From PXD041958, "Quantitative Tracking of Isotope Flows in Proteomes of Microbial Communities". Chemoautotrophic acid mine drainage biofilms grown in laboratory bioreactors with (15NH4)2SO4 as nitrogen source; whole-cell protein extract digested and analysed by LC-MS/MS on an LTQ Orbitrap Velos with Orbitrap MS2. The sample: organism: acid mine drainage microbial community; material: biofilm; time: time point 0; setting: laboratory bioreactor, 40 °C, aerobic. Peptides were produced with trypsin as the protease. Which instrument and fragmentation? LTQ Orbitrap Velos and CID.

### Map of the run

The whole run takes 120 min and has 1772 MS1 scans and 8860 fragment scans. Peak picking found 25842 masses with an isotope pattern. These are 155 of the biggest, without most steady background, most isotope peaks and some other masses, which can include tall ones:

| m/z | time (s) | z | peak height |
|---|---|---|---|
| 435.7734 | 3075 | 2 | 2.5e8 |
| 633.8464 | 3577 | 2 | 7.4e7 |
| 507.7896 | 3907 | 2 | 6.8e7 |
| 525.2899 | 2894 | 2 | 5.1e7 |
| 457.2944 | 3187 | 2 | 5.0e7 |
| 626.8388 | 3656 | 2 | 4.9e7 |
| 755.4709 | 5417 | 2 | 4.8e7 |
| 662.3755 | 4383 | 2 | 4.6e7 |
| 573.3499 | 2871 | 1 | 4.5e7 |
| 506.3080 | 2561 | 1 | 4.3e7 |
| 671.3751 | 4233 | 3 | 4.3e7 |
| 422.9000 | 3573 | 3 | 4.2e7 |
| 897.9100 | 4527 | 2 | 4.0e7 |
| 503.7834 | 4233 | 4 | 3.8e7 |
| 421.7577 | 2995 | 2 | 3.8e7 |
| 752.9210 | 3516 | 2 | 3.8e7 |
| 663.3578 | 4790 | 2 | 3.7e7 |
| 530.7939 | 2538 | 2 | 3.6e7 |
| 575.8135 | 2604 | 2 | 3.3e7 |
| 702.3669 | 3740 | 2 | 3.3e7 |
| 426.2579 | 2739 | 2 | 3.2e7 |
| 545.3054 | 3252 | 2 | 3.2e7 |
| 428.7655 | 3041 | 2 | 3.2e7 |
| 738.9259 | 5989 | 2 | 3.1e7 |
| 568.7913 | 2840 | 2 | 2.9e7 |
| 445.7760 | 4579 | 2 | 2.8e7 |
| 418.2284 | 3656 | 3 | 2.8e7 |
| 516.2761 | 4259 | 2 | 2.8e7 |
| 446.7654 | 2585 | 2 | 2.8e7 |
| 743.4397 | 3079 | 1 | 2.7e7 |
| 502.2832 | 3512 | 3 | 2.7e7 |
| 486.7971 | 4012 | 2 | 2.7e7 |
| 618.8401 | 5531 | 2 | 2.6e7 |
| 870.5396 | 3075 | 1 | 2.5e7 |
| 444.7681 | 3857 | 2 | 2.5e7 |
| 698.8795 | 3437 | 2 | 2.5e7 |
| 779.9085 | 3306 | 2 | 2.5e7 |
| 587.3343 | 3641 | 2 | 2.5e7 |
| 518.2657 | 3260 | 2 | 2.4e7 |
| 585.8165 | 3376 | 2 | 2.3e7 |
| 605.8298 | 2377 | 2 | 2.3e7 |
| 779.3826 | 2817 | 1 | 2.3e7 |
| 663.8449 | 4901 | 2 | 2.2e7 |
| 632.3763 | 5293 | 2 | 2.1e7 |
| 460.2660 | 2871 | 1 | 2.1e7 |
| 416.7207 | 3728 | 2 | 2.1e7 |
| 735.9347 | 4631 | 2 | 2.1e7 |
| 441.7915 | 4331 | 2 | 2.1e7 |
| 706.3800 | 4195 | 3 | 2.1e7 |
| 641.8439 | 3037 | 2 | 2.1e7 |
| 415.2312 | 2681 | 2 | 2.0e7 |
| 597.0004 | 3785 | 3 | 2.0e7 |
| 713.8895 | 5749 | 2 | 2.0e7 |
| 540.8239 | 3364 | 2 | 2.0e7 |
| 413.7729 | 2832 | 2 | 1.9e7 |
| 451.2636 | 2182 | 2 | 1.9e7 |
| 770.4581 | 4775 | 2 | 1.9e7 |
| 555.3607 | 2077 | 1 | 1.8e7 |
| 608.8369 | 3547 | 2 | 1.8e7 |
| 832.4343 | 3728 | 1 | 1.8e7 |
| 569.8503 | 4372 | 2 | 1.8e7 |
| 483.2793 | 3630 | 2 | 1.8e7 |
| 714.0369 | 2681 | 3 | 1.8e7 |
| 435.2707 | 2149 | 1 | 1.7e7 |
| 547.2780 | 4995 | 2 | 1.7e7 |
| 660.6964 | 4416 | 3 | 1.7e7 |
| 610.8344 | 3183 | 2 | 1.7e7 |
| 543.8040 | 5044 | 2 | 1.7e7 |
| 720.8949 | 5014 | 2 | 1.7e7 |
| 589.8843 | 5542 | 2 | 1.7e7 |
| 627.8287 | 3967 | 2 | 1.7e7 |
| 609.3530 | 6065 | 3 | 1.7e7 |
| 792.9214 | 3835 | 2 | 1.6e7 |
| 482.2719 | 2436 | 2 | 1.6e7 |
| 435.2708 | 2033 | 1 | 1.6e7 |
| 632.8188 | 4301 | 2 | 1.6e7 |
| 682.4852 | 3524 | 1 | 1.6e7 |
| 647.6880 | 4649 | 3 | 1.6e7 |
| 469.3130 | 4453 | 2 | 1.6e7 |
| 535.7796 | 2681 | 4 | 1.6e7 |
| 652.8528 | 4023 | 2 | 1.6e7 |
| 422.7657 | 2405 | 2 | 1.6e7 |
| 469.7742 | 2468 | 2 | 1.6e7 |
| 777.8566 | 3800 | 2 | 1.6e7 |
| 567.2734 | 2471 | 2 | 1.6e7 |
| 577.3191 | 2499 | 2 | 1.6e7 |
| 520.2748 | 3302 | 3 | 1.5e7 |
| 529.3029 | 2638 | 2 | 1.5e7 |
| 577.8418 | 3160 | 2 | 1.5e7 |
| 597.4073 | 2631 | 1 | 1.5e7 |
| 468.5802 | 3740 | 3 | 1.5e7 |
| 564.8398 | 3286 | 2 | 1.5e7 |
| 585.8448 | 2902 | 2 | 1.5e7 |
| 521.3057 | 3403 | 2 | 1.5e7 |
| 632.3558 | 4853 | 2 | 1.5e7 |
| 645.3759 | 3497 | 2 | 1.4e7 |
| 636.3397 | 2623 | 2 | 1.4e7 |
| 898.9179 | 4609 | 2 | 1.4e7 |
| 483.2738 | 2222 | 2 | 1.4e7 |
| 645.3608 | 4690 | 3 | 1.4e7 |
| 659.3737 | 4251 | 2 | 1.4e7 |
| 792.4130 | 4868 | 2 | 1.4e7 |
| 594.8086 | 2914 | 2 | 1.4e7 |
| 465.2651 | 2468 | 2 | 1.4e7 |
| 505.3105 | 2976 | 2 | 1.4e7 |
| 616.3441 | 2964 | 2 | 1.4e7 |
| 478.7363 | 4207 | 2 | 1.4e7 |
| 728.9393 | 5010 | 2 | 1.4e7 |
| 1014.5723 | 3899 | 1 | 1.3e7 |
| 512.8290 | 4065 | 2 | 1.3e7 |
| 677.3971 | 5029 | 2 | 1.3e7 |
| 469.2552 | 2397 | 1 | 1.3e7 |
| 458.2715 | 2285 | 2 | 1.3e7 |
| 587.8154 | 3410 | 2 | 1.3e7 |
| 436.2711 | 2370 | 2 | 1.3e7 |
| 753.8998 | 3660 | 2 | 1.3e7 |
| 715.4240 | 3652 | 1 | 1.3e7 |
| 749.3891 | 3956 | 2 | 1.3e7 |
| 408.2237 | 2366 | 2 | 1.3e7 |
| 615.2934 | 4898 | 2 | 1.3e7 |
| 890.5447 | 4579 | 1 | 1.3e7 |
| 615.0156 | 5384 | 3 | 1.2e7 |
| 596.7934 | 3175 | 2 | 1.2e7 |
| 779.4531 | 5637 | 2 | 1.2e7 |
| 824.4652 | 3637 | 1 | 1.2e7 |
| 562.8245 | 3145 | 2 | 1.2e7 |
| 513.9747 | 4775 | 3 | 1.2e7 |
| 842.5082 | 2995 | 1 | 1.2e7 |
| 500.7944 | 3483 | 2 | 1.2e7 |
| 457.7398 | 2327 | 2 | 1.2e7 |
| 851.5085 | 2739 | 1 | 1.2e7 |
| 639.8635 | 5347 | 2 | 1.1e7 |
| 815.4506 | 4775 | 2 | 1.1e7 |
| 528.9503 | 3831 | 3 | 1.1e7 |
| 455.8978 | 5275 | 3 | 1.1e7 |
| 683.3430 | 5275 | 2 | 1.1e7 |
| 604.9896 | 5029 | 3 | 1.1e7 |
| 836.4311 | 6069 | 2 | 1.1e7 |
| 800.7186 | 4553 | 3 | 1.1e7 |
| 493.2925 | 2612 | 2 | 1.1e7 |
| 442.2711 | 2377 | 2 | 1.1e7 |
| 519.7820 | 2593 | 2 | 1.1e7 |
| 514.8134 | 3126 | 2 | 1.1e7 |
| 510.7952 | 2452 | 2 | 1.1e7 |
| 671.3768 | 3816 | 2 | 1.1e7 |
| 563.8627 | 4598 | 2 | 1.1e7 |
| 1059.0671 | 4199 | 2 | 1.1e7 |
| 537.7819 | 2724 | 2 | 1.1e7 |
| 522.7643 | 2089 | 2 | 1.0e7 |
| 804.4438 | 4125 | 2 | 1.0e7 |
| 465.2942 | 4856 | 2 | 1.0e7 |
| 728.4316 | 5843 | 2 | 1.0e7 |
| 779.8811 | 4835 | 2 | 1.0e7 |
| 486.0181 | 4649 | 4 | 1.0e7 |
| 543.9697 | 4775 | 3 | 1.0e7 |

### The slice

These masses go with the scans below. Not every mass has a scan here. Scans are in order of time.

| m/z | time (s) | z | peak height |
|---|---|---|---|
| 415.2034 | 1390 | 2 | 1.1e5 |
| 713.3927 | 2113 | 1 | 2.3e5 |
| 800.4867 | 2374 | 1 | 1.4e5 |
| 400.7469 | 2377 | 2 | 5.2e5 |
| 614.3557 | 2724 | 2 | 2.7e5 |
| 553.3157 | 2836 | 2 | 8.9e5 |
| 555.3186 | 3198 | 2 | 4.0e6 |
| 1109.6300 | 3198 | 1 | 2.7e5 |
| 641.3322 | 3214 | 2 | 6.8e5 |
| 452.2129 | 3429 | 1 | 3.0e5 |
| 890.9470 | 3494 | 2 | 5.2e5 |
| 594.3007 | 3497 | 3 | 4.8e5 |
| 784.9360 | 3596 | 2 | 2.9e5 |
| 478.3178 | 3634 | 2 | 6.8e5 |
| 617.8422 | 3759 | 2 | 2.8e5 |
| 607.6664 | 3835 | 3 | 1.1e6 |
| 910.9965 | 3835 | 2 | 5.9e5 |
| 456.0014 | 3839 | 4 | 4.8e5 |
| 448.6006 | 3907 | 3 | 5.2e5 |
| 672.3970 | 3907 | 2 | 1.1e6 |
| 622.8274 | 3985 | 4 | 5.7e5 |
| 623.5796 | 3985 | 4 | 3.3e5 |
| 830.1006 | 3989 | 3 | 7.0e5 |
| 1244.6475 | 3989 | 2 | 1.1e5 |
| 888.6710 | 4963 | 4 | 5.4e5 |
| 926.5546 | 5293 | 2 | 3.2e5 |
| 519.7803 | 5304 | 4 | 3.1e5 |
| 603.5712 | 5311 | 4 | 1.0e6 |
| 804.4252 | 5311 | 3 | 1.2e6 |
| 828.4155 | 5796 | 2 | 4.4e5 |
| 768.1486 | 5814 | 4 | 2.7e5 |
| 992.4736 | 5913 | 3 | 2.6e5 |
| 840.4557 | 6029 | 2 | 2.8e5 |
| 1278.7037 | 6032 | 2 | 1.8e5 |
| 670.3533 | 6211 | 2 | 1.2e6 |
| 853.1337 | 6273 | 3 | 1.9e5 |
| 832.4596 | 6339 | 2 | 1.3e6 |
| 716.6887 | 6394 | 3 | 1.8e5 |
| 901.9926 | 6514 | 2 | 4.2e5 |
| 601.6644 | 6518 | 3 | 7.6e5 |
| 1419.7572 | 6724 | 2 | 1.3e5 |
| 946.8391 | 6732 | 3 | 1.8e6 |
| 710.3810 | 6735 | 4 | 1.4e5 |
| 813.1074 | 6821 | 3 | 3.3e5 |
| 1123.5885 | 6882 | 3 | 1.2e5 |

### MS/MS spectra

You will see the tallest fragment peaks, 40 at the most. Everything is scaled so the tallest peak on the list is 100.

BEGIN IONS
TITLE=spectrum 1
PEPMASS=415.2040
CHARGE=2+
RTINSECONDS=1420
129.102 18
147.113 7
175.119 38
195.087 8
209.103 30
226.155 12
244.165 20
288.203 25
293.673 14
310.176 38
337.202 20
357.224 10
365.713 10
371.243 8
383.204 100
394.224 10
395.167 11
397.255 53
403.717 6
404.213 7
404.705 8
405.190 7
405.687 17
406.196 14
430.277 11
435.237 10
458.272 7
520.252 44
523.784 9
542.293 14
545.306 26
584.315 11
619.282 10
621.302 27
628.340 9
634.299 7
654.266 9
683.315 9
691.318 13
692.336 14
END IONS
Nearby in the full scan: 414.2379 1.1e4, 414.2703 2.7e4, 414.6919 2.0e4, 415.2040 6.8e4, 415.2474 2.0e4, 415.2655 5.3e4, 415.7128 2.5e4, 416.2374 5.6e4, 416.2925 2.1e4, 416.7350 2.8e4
Top hit: HAADLM(ox)R
Match confidence: 50%
Annotated peaks: 175.119 = y1; 435.237 = y3; 621.302 = y5; 692.336 = y6; 209.103 = b2; 395.167 = b4; 628.340 = y6-CH4SO; 383.204 = prec-CH4SO 2+; 406.196 = prec-H2O 2+

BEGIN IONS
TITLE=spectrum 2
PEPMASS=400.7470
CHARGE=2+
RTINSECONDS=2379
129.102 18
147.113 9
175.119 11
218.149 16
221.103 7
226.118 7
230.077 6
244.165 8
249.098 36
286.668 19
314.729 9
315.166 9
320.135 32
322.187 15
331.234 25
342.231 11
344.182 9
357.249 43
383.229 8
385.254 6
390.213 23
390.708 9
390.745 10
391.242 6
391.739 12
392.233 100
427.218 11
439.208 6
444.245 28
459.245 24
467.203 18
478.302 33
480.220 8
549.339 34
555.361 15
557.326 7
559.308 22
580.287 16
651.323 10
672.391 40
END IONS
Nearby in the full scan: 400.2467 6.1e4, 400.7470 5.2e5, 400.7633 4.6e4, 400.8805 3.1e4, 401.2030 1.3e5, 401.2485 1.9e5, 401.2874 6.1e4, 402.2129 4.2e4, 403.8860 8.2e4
Top hit: KLSDLPK
Match confidence: 98%
Annotated peaks: 147.113 = y1; 244.165 = y2; 357.249 = y3; 559.308 = y5; 672.391 = y6; 444.245 = b4; 557.326 = b5; 129.102 = y1-H2O; 427.218 = b4-NH3; 391.739 = prec-H2O 2+; 392.233 = prec-NH3 2+

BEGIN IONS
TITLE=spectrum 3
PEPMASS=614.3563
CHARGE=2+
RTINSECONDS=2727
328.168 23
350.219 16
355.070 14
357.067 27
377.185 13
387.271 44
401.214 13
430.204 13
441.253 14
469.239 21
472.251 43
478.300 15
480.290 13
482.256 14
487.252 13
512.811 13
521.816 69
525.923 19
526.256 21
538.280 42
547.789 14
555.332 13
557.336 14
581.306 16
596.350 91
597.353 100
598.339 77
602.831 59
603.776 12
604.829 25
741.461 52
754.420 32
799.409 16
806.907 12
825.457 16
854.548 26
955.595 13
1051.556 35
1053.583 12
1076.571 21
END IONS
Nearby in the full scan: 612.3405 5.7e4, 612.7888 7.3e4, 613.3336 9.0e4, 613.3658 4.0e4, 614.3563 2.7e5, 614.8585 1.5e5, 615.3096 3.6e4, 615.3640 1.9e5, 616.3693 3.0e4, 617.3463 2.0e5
Top hit: NASTLKPEVIR
Match confidence: 99%
Annotated peaks: 387.271 = y3; 741.461 = y6; 854.548 = y7; 955.595 = y8; 478.300 = y8 2+; 521.816 = y9 2+; 557.336 = y10 2+; 487.252 = b5; 512.811 = y9-H2O 2+; 469.239 = b5-H2O

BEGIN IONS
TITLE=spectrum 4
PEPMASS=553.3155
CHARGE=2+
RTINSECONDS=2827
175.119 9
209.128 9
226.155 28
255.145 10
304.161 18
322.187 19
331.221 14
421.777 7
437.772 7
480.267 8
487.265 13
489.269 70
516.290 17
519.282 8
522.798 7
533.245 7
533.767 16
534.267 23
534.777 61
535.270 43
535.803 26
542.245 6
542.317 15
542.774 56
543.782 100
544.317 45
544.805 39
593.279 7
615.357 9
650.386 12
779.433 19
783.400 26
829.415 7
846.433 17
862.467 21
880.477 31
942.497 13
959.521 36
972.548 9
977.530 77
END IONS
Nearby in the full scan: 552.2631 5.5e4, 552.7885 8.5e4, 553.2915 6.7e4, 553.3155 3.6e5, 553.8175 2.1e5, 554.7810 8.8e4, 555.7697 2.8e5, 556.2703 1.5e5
Top hit: KPTEYNLIK
Match confidence: 99%
Annotated peaks: 650.386 = y5; 779.433 = y6; 880.477 = y7; 977.530 = y8; 489.269 = y8 2+; 226.155 = b2; 846.433 = b7; 959.521 = b8; 480.267 = b8 2+; 862.467 = y7-H2O; 209.128 = b2-NH3; 829.415 = b7-NH3; 942.497 = b8-NH3; 544.805 = prec-NH3 2+

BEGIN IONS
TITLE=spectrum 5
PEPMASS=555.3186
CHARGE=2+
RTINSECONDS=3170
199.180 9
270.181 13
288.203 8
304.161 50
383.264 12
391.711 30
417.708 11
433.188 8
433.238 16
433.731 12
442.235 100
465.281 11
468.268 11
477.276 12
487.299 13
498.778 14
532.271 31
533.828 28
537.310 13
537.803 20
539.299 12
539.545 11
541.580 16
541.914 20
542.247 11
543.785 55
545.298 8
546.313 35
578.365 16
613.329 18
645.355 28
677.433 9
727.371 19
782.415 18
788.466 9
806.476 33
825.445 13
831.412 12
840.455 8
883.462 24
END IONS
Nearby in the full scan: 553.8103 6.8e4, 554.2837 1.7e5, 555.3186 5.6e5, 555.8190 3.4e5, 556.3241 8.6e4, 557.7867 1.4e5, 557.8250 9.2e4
Top hit: LLTHLVEER
Match confidence: 99%
Annotated peaks: 304.161 = y2; 532.271 = y4; 645.355 = y5; 782.415 = y6; 391.711 = y6 2+; 883.462 = y7; 442.235 = y7 2+; 498.778 = y8 2+; 465.281 = b4; 578.365 = b5; 677.433 = b6; 806.476 = b7; 468.268 = b8 2+; 788.466 = b7-H2O; 199.180 = a2; 546.313 = prec-H2O 2+

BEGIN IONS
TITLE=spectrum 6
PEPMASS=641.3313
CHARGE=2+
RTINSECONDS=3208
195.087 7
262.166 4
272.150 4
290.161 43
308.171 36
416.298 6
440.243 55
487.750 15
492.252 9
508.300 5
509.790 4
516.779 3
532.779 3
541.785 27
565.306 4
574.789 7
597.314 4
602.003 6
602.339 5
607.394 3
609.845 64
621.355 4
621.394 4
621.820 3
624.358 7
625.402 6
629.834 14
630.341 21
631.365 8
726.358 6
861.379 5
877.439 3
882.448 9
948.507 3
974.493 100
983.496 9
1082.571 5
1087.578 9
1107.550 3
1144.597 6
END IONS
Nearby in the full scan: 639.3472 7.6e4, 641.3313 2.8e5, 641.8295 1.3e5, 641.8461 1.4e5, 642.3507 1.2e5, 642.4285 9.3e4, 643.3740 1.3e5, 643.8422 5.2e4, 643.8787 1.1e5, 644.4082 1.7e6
Top hit: HGLPPQ(deam)VYVDR
Match confidence: 60%
Annotated peaks: 877.439 = y7; 974.493 = y8; 487.750 = y8 2+; 1087.578 = y9; 1144.597 = y10; 195.087 = b2; 308.171 = b3; 1107.550 = b10; 290.161 = b3-H2O

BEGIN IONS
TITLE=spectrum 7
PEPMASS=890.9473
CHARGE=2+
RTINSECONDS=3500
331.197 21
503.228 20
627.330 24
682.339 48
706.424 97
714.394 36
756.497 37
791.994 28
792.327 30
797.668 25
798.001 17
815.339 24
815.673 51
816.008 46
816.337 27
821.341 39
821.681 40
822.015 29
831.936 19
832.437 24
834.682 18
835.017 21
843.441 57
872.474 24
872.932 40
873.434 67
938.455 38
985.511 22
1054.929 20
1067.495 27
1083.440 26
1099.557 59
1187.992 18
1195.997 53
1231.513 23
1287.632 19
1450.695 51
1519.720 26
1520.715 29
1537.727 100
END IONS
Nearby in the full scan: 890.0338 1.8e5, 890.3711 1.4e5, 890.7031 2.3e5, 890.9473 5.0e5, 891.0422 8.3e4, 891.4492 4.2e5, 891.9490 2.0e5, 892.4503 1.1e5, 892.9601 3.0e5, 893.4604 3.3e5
Top hit: MRQ(deam)LAIEAANSTYSPK
Match confidence: 85%
Annotated peaks: 331.197 = y3; 682.339 = y6; 938.455 = y9; 1067.495 = y10; 714.394 = b6; 843.441 = b7; 985.511 = b9; 1099.557 = b10; 1287.632 = b12; 1450.695 = b13; 1537.727 = b14; 1519.720 = b14-H2O; 1520.715 = b14-H2O isotope

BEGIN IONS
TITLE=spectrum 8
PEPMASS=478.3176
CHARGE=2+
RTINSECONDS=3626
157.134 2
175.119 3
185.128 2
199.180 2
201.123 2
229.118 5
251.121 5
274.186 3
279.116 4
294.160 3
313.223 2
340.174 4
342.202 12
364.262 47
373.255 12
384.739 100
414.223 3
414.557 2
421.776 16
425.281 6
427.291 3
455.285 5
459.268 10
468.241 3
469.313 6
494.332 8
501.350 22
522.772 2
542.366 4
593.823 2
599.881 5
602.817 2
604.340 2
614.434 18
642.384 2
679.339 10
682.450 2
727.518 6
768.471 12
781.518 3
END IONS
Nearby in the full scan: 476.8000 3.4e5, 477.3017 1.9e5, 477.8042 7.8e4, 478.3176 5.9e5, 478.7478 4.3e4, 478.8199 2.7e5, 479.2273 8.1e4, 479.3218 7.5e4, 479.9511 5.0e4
Top hit: IN(deam)IIKVVR
Match confidence: 99%
Annotated peaks: 175.119 = y1; 274.186 = y2; 373.255 = y3; 501.350 = y4; 614.434 = y5; 727.518 = y6; 364.262 = y6 2+; 421.776 = y7 2+; 229.118 = b2; 342.202 = b3; 455.285 = b4; 682.450 = b6; 781.518 = b7; 201.123 = a2; 427.291 = a4; 469.313 = prec-H2O 2+

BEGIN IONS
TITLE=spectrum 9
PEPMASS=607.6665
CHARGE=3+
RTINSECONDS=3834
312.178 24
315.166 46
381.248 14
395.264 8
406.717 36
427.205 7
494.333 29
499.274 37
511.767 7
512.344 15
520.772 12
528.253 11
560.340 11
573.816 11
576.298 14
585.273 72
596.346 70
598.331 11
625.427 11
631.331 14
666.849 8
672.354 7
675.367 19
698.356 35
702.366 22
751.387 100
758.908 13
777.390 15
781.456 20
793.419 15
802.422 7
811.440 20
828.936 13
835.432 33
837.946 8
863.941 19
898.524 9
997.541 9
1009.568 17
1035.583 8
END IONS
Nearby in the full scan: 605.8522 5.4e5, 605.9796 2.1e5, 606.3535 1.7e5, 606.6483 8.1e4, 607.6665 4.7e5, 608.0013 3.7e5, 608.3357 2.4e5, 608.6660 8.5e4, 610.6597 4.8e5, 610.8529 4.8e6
Top hit: SVRLPVELDHDAAISAK
Match confidence: 99%
Annotated peaks: 560.340 = y6; 675.367 = y7; 406.717 = y8 2+; 520.772 = y10 2+; 781.456 = b7; 1009.568 = b9; 573.816 = b10 2+; 631.331 = b11 2+; 666.849 = b12 2+; 702.366 = b13 2+; 758.908 = b14 2+; 802.422 = b15 2+; 837.946 = b16 2+; 511.767 = y10-H2O 2+; 793.419 = b15-H2O 2+; 828.936 = b16-H2O 2+

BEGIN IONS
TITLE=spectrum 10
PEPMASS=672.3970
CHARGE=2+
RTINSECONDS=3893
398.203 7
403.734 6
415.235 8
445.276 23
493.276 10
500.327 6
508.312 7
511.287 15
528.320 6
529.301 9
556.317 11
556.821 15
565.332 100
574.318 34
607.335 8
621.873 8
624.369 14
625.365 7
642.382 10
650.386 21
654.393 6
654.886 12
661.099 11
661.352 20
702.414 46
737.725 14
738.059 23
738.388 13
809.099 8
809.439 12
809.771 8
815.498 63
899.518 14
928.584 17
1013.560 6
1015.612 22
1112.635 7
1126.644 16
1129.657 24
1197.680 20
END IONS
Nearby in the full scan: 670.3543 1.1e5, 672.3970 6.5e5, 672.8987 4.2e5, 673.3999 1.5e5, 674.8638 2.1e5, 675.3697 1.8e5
Top hit: TLNSLLKENLAK
Match confidence: 99%
Annotated peaks: 445.276 = y4; 574.318 = y5; 702.414 = y6; 815.498 = y7; 928.584 = y8; 1015.612 = y9; 508.312 = y9 2+; 1129.657 = y10; 565.332 = y10 2+; 621.873 = y11 2+; 529.301 = b5; 642.382 = b6; 899.518 = b8; 1013.560 = b9; 1126.644 = b10; 1197.680 = b11; 1112.635 = y10-NH3; 556.821 = y10-NH3 2+; 398.203 = b4-H2O; 511.287 = b5-H2O; 624.369 = b6-H2O

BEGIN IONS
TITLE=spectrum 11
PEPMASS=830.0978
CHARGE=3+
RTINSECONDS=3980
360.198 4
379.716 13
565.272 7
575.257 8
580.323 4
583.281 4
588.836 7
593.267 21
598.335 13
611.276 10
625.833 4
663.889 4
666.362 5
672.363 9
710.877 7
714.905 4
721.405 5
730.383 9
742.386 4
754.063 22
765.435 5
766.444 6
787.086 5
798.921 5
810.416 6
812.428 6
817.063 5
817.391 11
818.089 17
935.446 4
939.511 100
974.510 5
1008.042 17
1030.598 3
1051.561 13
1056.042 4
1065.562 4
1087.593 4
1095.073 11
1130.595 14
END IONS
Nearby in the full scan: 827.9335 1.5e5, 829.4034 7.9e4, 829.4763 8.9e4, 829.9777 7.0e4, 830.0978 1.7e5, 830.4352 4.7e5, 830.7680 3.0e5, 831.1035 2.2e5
Top hit: EVASSHPIALVNSVNPDRLEGQR
Match confidence: 90%
Annotated peaks: 360.198 = y3; 379.716 = y6 2+; 742.386 = y13 2+; 798.921 = y14 2+; 939.511 = y17 2+; 1008.042 = y18 2+; 1051.561 = y19 2+; 1095.073 = y20 2+; 730.383 = y20 3+; 1130.595 = y21 2+; 754.063 = y21 3+; 787.086 = y22 3+; 611.276 = b6; 593.267 = b6-H2O; 1056.042 = b20-H2O 2+; 583.281 = a6

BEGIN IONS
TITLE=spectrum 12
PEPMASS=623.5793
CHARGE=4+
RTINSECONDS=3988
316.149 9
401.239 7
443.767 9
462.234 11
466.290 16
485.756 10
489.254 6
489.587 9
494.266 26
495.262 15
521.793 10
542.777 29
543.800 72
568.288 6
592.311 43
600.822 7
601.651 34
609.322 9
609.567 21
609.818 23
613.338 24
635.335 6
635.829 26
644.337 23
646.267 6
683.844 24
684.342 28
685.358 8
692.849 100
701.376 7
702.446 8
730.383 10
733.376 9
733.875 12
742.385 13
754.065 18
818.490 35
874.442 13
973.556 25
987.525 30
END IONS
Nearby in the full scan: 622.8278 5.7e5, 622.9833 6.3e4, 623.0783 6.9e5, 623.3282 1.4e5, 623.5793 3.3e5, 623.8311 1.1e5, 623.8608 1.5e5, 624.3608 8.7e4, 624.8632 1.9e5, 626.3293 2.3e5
Top hit: EVASSHPIALVNSVNPDRLEGQR with an M+3 precursor
Match confidence: 90%
Annotated peaks: 485.756 = y8 2+; 542.777 = y9 2+; 592.311 = y10 2+; 635.829 = y11 2+; 692.849 = y12 2+; 462.234 = y12 3+; 742.385 = y13 2+; 495.262 = y13 3+; 701.376 = y19 3+; 730.383 = y20 3+; 754.065 = y21 3+; 609.818 = b12 2+; 683.844 = y12-H2O 2+; 684.342 = y12-NH3 2+; 733.376 = y13-H2O 2+; 733.875 = y13-NH3 2+; 874.442 = b9-H2O; 987.525 = b10-H2O; 494.266 = b10-H2O 2+; 543.800 = b11-H2O 2+; 600.822 = b12-H2O 2+; 644.337 = b13-H2O 2+

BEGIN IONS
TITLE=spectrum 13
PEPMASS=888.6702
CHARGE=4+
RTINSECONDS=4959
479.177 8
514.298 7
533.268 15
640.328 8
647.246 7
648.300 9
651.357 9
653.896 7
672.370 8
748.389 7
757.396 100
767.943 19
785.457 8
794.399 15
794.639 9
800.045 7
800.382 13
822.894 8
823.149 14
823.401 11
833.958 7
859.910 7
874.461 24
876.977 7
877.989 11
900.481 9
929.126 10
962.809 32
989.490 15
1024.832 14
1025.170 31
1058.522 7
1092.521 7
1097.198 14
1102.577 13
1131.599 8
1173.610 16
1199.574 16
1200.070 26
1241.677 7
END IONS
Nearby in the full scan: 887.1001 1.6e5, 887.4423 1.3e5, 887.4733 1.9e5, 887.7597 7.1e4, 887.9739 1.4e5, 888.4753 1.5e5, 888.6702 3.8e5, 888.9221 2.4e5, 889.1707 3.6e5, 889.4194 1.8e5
Top hit: no peptide assigned

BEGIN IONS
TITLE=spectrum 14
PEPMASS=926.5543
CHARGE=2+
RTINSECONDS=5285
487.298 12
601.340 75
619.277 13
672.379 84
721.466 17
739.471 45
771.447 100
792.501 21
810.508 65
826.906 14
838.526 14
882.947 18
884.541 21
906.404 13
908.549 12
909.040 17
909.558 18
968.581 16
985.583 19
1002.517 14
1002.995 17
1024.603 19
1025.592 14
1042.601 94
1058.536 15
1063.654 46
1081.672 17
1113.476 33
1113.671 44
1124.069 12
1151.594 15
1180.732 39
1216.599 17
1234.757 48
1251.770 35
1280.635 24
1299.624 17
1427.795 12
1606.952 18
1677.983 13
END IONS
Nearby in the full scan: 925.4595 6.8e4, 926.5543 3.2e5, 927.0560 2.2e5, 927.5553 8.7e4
Top hit: IVVLGSGIAGTIVANQIAR
Match confidence: 99%
Annotated peaks: 487.298 = y4; 601.340 = y5; 672.379 = y6; 771.447 = y7; 884.541 = y8; 985.583 = y9; 1042.601 = y10; 1427.795 = y15; 739.471 = b8; 810.508 = b9; 968.581 = b11; 1081.672 = b12; 1180.732 = b13; 1251.770 = b14; 1606.952 = b17; 1677.983 = b18; 721.466 = b8-H2O; 792.501 = b9-H2O; 1063.654 = b12-H2O

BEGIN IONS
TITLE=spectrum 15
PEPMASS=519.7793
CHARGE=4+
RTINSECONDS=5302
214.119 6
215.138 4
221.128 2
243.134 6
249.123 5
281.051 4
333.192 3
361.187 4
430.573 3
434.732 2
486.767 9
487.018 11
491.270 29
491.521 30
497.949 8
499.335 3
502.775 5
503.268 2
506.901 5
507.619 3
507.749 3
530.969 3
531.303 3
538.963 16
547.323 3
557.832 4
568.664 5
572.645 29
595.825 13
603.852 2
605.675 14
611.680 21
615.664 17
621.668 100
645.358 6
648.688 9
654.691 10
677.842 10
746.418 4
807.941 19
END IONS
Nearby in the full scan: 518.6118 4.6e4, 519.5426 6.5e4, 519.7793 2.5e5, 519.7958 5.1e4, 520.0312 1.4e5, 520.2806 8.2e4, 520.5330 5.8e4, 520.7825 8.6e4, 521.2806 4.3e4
Top hit: GGVFTPDLVETWIKEKQ(deam)K
Match confidence: 60%
Annotated peaks: 531.303 = y8 2+; 595.825 = y9 2+; 645.358 = y10 2+; 430.573 = y10 3+; 807.941 = y13 2+; 538.963 = y13 3+; 572.645 = y14 3+; 621.668 = y15 3+; 654.691 = y16 3+; 491.270 = y16 4+; 214.119 = b3; 361.187 = b4; 333.192 = a4; 221.128 = int(FT-CO); 249.123 = int(FT); 491.521 = y16 4+ isotope

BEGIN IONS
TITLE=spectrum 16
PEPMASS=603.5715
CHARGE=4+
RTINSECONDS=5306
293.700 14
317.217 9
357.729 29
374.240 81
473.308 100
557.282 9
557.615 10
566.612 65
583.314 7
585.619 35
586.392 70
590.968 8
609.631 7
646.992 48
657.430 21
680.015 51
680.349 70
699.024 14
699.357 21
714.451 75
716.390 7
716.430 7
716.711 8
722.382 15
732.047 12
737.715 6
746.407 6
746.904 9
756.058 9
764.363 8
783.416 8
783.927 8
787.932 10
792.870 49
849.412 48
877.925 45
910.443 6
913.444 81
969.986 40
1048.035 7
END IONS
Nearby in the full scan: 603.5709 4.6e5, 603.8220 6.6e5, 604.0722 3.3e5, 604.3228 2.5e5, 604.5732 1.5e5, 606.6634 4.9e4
Top hit: FVSYDREKLEEMGLGALVGVAK
Match confidence: 90%
Annotated peaks: 317.217 = y3; 374.240 = y4; 473.308 = y5; 586.392 = y6; 293.700 = y6 2+; 657.430 = y7; 714.451 = y8; 357.729 = y8 2+; 722.382 = y20 3+; 764.363 = b12 2+; 792.870 = b13 2+; 849.412 = b14 2+; 566.612 = b14 3+; 877.925 = b15 2+; 585.619 = b15 3+; 913.444 = b16 2+; 969.986 = b17 2+; 646.992 = b17 3+; 680.015 = b18 3+; 1048.035 = b19 2+; 699.024 = b19 3+; 732.047 = b20 3+; 680.349 = b18 3+ isotope; 699.357 = b19 3+ isotope

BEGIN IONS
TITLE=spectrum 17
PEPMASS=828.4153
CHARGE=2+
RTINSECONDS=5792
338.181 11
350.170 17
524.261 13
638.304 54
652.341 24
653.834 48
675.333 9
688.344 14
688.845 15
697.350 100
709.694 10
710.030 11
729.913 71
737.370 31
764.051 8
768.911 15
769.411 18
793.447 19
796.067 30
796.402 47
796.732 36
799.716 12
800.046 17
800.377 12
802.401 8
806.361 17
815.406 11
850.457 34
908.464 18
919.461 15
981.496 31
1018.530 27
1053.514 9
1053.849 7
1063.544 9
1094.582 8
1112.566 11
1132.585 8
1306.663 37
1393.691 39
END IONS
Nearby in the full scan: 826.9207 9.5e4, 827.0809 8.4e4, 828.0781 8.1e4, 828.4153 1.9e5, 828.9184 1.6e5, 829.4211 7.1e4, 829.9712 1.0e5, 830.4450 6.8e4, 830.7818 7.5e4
Top hit: YVSPDLMLVNWYR
Match confidence: 99%
Annotated peaks: 338.181 = y2; 524.261 = y3; 638.304 = y4; 737.370 = y5; 850.457 = y6; 981.496 = y7; 1094.582 = y8; 1306.663 = y10; 653.834 = y10 2+; 1393.691 = y11; 697.350 = y11 2+; 350.170 = b3; 675.333 = b6; 919.461 = b8; 1018.530 = b9; 688.344 = y11-H2O 2+; 688.845 = y11-NH3 2+

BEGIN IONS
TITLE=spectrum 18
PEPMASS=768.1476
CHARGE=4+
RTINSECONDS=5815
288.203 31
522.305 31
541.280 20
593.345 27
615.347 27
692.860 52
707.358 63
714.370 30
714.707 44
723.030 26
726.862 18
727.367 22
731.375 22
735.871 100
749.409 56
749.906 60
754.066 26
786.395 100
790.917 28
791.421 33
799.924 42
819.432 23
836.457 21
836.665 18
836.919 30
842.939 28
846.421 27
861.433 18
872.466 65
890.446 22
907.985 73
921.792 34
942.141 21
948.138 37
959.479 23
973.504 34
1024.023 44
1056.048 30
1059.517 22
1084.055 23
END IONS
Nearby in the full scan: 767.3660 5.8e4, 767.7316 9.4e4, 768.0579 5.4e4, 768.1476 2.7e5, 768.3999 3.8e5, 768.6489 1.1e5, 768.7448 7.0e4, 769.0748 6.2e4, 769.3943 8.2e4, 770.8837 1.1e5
Top hit: ILSETLAAHGYDILTGGTDNHLM(ox)LIDLR with an M+1 precursor
Match confidence: 90%
Annotated peaks: 288.203 = y2; 707.358 = y12 2+; 735.871 = y13 2+; 786.395 = y14 2+; 842.939 = y15 2+; 948.138 = y26 3+; 692.860 = b13 2+; 749.409 = b14 2+; 799.924 = b15 2+; 727.367 = b21 3+; 726.862 = y13-H2O 2+; 790.917 = b15-H2O 2+; 819.432 = b16-H2O 2+; 749.906 = b14 2+ isotope; 791.421 = b15-H2O 2+ isotope

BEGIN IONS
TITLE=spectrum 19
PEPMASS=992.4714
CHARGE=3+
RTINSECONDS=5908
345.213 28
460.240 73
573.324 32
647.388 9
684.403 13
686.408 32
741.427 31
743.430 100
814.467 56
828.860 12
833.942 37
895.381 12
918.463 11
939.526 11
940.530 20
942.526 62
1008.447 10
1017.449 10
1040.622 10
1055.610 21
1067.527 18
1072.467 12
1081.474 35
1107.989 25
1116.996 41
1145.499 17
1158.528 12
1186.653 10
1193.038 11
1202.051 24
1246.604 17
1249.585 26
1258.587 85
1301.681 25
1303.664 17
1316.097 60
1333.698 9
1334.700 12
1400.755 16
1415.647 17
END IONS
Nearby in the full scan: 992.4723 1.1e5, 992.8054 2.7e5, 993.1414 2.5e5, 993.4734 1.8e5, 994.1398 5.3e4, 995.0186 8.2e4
Top hit: SEKGSMGFDAATETYVDMIQAGIIDPTK
Match confidence: 90%
Annotated peaks: 345.213 = y3; 460.240 = y4; 573.324 = y5; 686.408 = y6; 743.430 = y7; 814.467 = y8; 942.526 = y9; 1055.610 = y10; 1186.653 = y11; 1301.681 = y12; 1400.755 = y13; 1081.474 = b11; 895.381 = b17 2+; 1017.449 = b19 2+; 1116.996 = b21 2+; 1145.499 = b22 2+; 1202.051 = b23 2+; 1258.587 = b24 2+; 1316.097 = b25 2+; 1067.527 = y20-H2O 2+; 828.860 = b16-H2O 2+; 1008.447 = b19-H2O 2+; 1072.467 = b20-H2O 2+; 1107.989 = b21-H2O 2+; 1193.038 = b23-H2O 2+; 1249.585 = b24-H2O 2+

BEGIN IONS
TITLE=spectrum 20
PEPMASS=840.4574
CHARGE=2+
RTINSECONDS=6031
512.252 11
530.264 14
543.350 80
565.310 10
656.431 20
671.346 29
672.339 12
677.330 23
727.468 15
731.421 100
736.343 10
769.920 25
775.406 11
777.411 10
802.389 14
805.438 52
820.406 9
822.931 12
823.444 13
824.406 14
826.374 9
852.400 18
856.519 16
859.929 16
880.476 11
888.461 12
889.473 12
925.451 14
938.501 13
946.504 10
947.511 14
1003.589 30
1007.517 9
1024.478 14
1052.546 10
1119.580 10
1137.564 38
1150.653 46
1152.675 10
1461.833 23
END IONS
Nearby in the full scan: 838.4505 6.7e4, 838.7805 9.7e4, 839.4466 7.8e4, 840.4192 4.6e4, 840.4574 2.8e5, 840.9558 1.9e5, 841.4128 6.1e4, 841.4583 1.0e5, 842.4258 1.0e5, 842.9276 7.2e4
Top hit: M(ox)APTLFFEALPLSVK
Match confidence: 99%
Annotated peaks: 543.350 = y5; 656.431 = y6; 727.468 = y7; 856.519 = y8; 1003.589 = y9; 1150.653 = y10; 1461.833 = y13; 731.421 = y13 2+; 530.264 = b5; 677.330 = b6; 824.406 = b7; 1024.478 = b9; 1137.564 = b10; 512.252 = b5-H2O

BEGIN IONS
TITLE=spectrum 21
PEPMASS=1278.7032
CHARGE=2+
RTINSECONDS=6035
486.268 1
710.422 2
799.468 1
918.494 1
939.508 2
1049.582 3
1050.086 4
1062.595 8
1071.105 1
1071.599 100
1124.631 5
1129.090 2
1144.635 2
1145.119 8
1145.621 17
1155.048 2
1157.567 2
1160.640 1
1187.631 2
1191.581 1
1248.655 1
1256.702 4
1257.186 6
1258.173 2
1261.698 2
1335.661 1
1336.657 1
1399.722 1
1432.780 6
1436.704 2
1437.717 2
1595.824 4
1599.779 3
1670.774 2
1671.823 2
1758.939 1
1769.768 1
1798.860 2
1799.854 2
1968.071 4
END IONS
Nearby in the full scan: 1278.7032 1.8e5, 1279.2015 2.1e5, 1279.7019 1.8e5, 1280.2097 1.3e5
Top hit: SVLDPIRTLETQGFTVTVLPVDR
Match confidence: 60%
Annotated peaks: 486.268 = y4; 799.468 = y7; 1432.780 = y13; 1071.599 = y19 2+; 1124.631 = b10; 1758.939 = y16-NH3; 1062.595 = y19-H2O 2+; 710.422 = int(PIRTLE)

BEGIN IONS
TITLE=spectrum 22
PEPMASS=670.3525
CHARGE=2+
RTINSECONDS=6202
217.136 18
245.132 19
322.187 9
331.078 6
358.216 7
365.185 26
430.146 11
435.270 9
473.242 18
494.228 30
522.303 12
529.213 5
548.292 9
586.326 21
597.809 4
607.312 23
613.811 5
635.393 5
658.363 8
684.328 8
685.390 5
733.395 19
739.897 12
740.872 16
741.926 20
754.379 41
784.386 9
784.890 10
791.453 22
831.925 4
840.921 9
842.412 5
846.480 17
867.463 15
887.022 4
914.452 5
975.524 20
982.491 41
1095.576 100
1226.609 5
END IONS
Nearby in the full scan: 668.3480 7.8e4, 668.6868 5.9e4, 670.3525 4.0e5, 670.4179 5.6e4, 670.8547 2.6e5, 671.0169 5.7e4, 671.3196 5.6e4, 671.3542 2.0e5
Top hit: IMIDLFLESMK
Match confidence: 99%
Annotated peaks: 365.185 = y3; 494.228 = y4; 607.312 = y5; 754.379 = y6; 867.463 = y7; 982.491 = y8; 1095.576 = y9; 548.292 = y9 2+; 1226.609 = y10; 613.811 = y10 2+; 245.132 = b2; 358.216 = b3; 473.242 = b4; 586.326 = b5; 733.395 = b6; 846.480 = b7; 975.524 = b8; 217.136 = a2

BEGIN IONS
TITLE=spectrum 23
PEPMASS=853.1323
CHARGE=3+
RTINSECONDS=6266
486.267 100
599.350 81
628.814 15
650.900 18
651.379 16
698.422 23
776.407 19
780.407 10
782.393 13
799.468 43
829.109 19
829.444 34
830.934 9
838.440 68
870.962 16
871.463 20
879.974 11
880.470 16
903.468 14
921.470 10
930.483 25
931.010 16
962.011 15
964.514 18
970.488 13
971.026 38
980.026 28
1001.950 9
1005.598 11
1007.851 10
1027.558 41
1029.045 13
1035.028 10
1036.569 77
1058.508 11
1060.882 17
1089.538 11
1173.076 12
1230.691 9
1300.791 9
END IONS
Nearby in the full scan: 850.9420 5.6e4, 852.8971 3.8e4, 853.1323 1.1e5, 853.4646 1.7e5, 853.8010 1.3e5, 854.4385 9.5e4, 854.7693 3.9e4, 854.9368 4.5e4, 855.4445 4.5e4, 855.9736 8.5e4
Top hit: SVLDPIRTLETQ(deam)GFTVTVLPVDR
Match confidence: 50%
Annotated peaks: 486.267 = y4; 599.350 = y5; 698.422 = y6; 799.468 = y7; 838.440 = y15 2+; 879.974 = b16 2+; 930.483 = b17 2+; 980.026 = b18 2+; 1036.569 = b19 2+; 829.444 = y15-H2O 2+; 870.962 = b16-H2O 2+; 871.463 = b16-NH3 2+; 971.026 = b18-H2O 2+; 1027.558 = b19-H2O 2+; 880.470 = b16 2+ isotope

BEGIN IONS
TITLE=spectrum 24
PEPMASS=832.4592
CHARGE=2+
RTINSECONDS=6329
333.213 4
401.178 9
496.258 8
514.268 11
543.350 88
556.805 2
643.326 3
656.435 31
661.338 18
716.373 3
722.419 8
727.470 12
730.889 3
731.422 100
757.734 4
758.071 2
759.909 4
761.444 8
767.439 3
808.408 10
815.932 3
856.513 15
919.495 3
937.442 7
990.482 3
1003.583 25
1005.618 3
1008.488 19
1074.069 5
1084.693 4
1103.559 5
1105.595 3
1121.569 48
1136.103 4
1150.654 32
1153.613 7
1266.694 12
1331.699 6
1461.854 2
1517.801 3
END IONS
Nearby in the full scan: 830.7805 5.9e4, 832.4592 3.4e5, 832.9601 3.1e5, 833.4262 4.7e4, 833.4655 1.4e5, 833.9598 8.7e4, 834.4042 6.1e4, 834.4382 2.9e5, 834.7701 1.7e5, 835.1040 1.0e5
Compared with scan 20, this peptide measures about 16.00 Da lighter. Recurring here: that scan's y5, y6, y7, y8, y9, y10 and y13 2+. Moved by the same mass: scan 20's b5 to 514.268, b6 to 661.338, b7 to 808.408, b9 to 1008.488, b10 to 1121.569.
Top hit: MAPTLFFEALPLSVK
Match confidence: 99%
Annotated peaks: 333.213 = y3; 543.350 = y5; 656.435 = y6; 727.470 = y7; 856.513 = y8; 1003.583 = y9; 1150.654 = y10; 731.422 = y13 2+; 514.268 = b5; 661.338 = b6; 808.408 = b7; 937.442 = b8; 1008.488 = b9; 1121.569 = b10; 1331.699 = b12; 1517.801 = b14; 722.419 = y13-H2O 2+; 496.258 = b5-H2O; 643.326 = b6-H2O; 990.482 = b9-H2O; 1103.559 = b10-H2O

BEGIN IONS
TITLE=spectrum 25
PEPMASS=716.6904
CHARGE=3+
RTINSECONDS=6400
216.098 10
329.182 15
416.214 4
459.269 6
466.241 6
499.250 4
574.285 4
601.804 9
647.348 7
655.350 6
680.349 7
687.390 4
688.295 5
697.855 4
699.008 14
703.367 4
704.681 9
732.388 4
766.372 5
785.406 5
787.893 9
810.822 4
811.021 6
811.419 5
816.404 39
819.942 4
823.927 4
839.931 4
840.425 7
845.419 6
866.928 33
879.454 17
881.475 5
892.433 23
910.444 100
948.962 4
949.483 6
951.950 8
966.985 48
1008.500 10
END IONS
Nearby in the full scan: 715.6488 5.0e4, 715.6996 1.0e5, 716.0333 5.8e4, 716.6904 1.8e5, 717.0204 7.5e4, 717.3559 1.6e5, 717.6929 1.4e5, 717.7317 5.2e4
Top hit: TNISTGMPFFDHLLDQVGR
Match confidence: 90%
Annotated peaks: 459.269 = y4; 816.404 = y14 2+; 866.928 = y15 2+; 910.444 = y16 2+; 966.985 = y17 2+; 216.098 = b2; 329.182 = b3; 416.214 = b4; 574.285 = b6; 787.893 = b14 2+; 499.250 = b5-H2O; 688.295 = b7-NH3

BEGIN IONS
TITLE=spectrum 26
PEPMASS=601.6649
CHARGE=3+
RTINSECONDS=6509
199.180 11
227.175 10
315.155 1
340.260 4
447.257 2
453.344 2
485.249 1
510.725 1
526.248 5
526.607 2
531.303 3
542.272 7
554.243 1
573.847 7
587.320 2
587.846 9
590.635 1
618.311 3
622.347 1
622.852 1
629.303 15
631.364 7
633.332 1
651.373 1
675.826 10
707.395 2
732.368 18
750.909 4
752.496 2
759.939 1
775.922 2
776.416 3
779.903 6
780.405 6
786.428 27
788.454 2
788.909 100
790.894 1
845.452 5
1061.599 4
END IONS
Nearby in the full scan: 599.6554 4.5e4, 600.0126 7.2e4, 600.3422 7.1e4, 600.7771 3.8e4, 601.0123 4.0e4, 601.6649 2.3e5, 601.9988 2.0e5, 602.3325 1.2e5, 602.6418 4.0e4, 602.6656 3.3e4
Top hit: IILLDALGHDLSGYFR
Match confidence: 99%
Annotated peaks: 485.249 = y3; 542.272 = y4; 629.303 = y5; 315.155 = y5 2+; 526.248 = y9 2+; 618.311 = y11 2+; 675.826 = y12 2+; 732.368 = y13 2+; 788.909 = y14 2+; 845.452 = y15 2+; 227.175 = b2; 340.260 = b3; 453.344 = b4; 752.496 = b7; 1061.599 = b10; 531.303 = b10 2+; 587.846 = b11 2+; 631.364 = b12 2+; 779.903 = y14-H2O 2+; 199.180 = a2; 780.405 = y14-H2O 2+ isotope

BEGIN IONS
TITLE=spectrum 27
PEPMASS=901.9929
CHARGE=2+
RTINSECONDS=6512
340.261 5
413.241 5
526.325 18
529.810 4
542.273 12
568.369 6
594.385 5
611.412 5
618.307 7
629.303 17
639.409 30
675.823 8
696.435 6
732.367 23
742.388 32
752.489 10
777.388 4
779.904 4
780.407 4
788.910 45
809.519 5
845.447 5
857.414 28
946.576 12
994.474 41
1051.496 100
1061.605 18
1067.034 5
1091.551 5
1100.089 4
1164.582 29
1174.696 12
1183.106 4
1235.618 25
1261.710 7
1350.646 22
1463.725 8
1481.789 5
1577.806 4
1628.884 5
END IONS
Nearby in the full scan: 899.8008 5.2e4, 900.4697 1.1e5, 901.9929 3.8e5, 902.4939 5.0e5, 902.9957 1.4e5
The same neutral mass as scan 26, at another charge and at about the same time. The peaks in common include scan 26's b10, y4, y5, y11 2+, y12 2+, y13 2+, y14 2+ and y15 2+.
Top hit: IILLDALGHDLSGYFR
Match confidence: 99%
Annotated peaks: 542.273 = y4; 629.303 = y5; 742.388 = y6; 857.414 = y7; 994.474 = y8; 1051.496 = y9; 1164.582 = y10; 1235.618 = y11; 618.307 = y11 2+; 1350.646 = y12; 675.823 = y12 2+; 1463.725 = y13; 732.367 = y13 2+; 788.910 = y14 2+; 845.447 = y15 2+; 340.261 = b3; 568.369 = b5; 639.409 = b6; 752.489 = b7; 809.519 = b8; 946.576 = b9; 1061.605 = b10; 1174.696 = b11; 1261.710 = b12; 1481.789 = b14; 1628.884 = b15; 779.904 = y14-H2O 2+; 780.407 = y14-NH3 2+; 611.412 = a6; 413.241 = int(LLDA)

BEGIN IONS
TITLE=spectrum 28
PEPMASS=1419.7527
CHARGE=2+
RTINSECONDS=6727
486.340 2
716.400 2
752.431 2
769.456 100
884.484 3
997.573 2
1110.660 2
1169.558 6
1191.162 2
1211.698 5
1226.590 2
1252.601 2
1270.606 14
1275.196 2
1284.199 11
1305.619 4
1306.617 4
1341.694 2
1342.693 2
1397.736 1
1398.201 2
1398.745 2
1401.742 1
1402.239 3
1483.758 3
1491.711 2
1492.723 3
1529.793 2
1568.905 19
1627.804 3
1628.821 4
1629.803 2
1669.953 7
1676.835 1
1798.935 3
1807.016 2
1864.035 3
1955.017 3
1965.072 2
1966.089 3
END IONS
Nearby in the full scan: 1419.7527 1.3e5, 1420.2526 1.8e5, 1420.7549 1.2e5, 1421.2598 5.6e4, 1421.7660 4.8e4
Top hit: GVDGEFGVLTGHTPFITLLDPGELVVR
Match confidence: 99%
Annotated peaks: 486.340 = y4; 769.456 = y7; 884.484 = y8; 997.573 = y9; 1110.660 = y10; 1211.698 = y11; 1568.905 = y14; 1669.953 = y15; 1807.016 = y16; 1864.035 = y17; 1965.072 = y18; 1191.162 = y22 2+; 1284.199 = y24 2+; 1169.558 = b12; 1270.606 = b13; 1627.804 = b16; 1955.017 = b19; 752.431 = y7-NH3; 1275.196 = y24-H2O 2+; 1252.601 = b13-H2O; 1628.821 = b16 isotope; 1966.089 = y18 isotope

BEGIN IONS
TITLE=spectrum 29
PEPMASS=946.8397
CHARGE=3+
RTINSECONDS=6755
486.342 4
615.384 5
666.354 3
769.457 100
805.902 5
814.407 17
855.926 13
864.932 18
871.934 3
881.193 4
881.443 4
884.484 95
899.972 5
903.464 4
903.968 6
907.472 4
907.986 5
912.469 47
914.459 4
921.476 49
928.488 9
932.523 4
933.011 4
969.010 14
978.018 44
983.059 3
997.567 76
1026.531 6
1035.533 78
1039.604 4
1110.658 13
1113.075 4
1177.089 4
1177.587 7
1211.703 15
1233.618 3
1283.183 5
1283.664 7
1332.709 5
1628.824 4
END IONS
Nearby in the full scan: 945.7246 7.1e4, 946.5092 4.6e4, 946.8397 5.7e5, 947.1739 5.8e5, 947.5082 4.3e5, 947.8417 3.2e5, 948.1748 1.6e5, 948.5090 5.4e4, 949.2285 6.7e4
Same neutral mass as scan 28, in a different charge state and at about the same time. Recurring here: that scan's y4, y7, y8, y9, y10 and y11.
Top hit: GVDGEFGVLTGHTPFITLLDPGELVVR
Match confidence: 99%
Annotated peaks: 486.342 = y4; 615.384 = y5; 769.457 = y7; 884.484 = y8; 997.567 = y9; 1110.658 = y10; 1211.703 = y11; 932.523 = y17 2+; 983.059 = y18 2+; 814.407 = b16 2+; 864.932 = b17 2+; 921.476 = b18 2+; 978.018 = b19 2+; 1035.533 = b20 2+; 1177.089 = b23 2+; 1233.618 = b24 2+; 1283.183 = b25 2+; 1332.709 = b26 2+; 855.926 = b17-H2O 2+; 912.469 = b18-H2O 2+; 969.010 = b19-H2O 2+; 1026.531 = b20-H2O 2+; 1177.587 = b23 2+ isotope

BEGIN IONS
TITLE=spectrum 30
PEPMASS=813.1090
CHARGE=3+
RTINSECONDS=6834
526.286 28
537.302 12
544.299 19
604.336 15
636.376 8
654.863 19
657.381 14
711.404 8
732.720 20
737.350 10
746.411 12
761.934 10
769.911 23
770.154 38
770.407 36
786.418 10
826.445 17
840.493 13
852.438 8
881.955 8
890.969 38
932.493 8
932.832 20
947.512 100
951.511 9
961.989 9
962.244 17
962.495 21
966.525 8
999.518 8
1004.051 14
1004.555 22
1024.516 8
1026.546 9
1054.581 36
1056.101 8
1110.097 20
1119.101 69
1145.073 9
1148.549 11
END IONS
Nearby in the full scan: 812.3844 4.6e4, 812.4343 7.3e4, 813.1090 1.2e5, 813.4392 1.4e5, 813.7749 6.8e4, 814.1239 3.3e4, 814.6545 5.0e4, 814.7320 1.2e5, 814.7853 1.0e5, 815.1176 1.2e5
Top hit: SLETILEETLTDTQKVVYINK
Match confidence: 99%
Annotated peaks: 537.302 = y4; 636.376 = y5; 604.336 = y10 2+; 654.863 = y11 2+; 711.404 = y12 2+; 761.934 = y13 2+; 826.445 = y14 2+; 890.969 = y15 2+; 947.512 = y16 2+; 1004.051 = y17 2+; 1054.581 = y18 2+; 1119.101 = y19 2+; 544.299 = b5; 657.381 = b6; 786.418 = b7; 881.955 = y15-H2O 2+; 1110.097 = y19-H2O 2+; 526.286 = b5-H2O; 1004.555 = y17 2+ isotope

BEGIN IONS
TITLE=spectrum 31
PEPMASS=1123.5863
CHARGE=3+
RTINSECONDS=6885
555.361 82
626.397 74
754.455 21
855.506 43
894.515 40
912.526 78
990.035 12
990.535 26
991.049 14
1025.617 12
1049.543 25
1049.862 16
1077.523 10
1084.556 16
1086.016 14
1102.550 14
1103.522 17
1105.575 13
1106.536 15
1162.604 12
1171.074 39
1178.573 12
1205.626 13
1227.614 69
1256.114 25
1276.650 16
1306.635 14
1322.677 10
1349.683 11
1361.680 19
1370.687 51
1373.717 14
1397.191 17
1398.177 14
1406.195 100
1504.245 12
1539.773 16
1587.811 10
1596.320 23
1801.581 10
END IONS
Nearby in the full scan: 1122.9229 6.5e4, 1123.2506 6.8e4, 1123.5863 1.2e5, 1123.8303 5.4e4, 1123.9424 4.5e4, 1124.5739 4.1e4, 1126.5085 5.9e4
Top hit: ILMFNVESQDELDHISEVAVALGTQAPVALR with an M+3 precursor
Match confidence: 90%
Annotated peaks: 555.361 = y5; 626.397 = y6; 754.455 = y7; 855.506 = y8; 912.526 = y9; 1025.617 = y10; 1086.016 = b19 2+; 1171.074 = b21 2+; 1227.614 = b22 2+; 1256.114 = b23 2+; 1306.635 = b24 2+; 1370.687 = b25 2+; 1406.195 = b26 2+; 1504.245 = b28 2+; 1539.773 = b29 2+; 1596.320 = b30 2+; 894.515 = y9-H2O; 1361.680 = b25-H2O 2+; 1397.191 = b26-H2O 2+; 1587.811 = b30-NH3 2+

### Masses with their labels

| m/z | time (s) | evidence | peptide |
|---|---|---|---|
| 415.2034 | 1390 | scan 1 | HAADLM(ox)R (only a guess) |
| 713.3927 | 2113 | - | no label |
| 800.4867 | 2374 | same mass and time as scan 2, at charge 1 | KLSDLPK |
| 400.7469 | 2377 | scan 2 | KLSDLPK |
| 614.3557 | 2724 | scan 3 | NASTLKPEVIR |
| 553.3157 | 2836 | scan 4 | KPTEYNLIK |
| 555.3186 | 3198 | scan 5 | LLTHLVEER |
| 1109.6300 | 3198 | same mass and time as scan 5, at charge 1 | LLTHLVEER |
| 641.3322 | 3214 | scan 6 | HGLPPQ(deam)VYVDR (uncertain) |
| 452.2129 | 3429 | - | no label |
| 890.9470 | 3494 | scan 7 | MRQ(deam)LAIEAANSTYSPK |
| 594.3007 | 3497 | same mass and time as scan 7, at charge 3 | MRQ(deam)LAIEAANSTYSPK |
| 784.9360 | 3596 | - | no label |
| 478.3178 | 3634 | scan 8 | IN(deam)IIKVVR |
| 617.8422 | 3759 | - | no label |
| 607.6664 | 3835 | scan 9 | SVRLPVELDHDAAISAK |
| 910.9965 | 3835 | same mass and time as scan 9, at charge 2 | SVRLPVELDHDAAISAK |
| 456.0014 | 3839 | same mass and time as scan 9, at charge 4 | SVRLPVELDHDAAISAK |
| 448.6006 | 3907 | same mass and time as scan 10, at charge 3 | TLNSLLKENLAK |
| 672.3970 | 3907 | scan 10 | TLNSLLKENLAK |
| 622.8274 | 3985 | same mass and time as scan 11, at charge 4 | EVASSHPIALVNSVNPDRLEGQR |
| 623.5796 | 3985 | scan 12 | EVASSHPIALVNSVNPDRLEGQR with an M+3 precursor |
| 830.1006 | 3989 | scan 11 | EVASSHPIALVNSVNPDRLEGQR |
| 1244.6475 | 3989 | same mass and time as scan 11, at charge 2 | EVASSHPIALVNSVNPDRLEGQR |
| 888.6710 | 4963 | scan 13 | no label |
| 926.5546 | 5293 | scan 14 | IVVLGSGIAGTIVANQIAR |
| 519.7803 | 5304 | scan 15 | GGVFTPDLVETWIKEKQ(deam)K (uncertain) |
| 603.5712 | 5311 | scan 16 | FVSYDREKLEEMGLGALVGVAK |
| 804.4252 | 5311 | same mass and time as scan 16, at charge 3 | FVSYDREKLEEMGLGALVGVAK |
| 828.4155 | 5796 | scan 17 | YVSPDLMLVNWYR |
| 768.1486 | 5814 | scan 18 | ILSETLAAHGYDILTGGTDNHLM(ox)LIDLR with an M+1 precursor |
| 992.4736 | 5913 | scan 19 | SEKGSMGFDAATETYVDMIQAGIIDPTK |
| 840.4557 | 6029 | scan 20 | M(ox)APTLFFEALPLSVK |
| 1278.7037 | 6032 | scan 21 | SVLDPIRTLETQGFTVTVLPVDR (uncertain) |
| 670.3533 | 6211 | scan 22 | IMIDLFLESMK |
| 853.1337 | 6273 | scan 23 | SVLDPIRTLETQ(deam)GFTVTVLPVDR (uncertain) |
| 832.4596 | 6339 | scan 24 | MAPTLFFEALPLSVK |
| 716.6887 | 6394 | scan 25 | TNISTGMPFFDHLLDQVGR |
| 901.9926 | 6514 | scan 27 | IILLDALGHDLSGYFR |
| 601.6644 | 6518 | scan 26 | IILLDALGHDLSGYFR |
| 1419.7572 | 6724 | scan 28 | GVDGEFGVLTGHTPFITLLDPGELVVR |
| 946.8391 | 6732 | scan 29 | GVDGEFGVLTGHTPFITLLDPGELVVR |
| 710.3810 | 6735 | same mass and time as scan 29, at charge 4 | GVDGEFGVLTGHTPFITLLDPGELVVR |
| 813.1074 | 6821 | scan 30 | SLETILEETLTDTQKVVYINK |
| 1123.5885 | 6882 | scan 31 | ILMFNVESQDELDHISEVAVALGTQAPVALR with an M+3 precursor |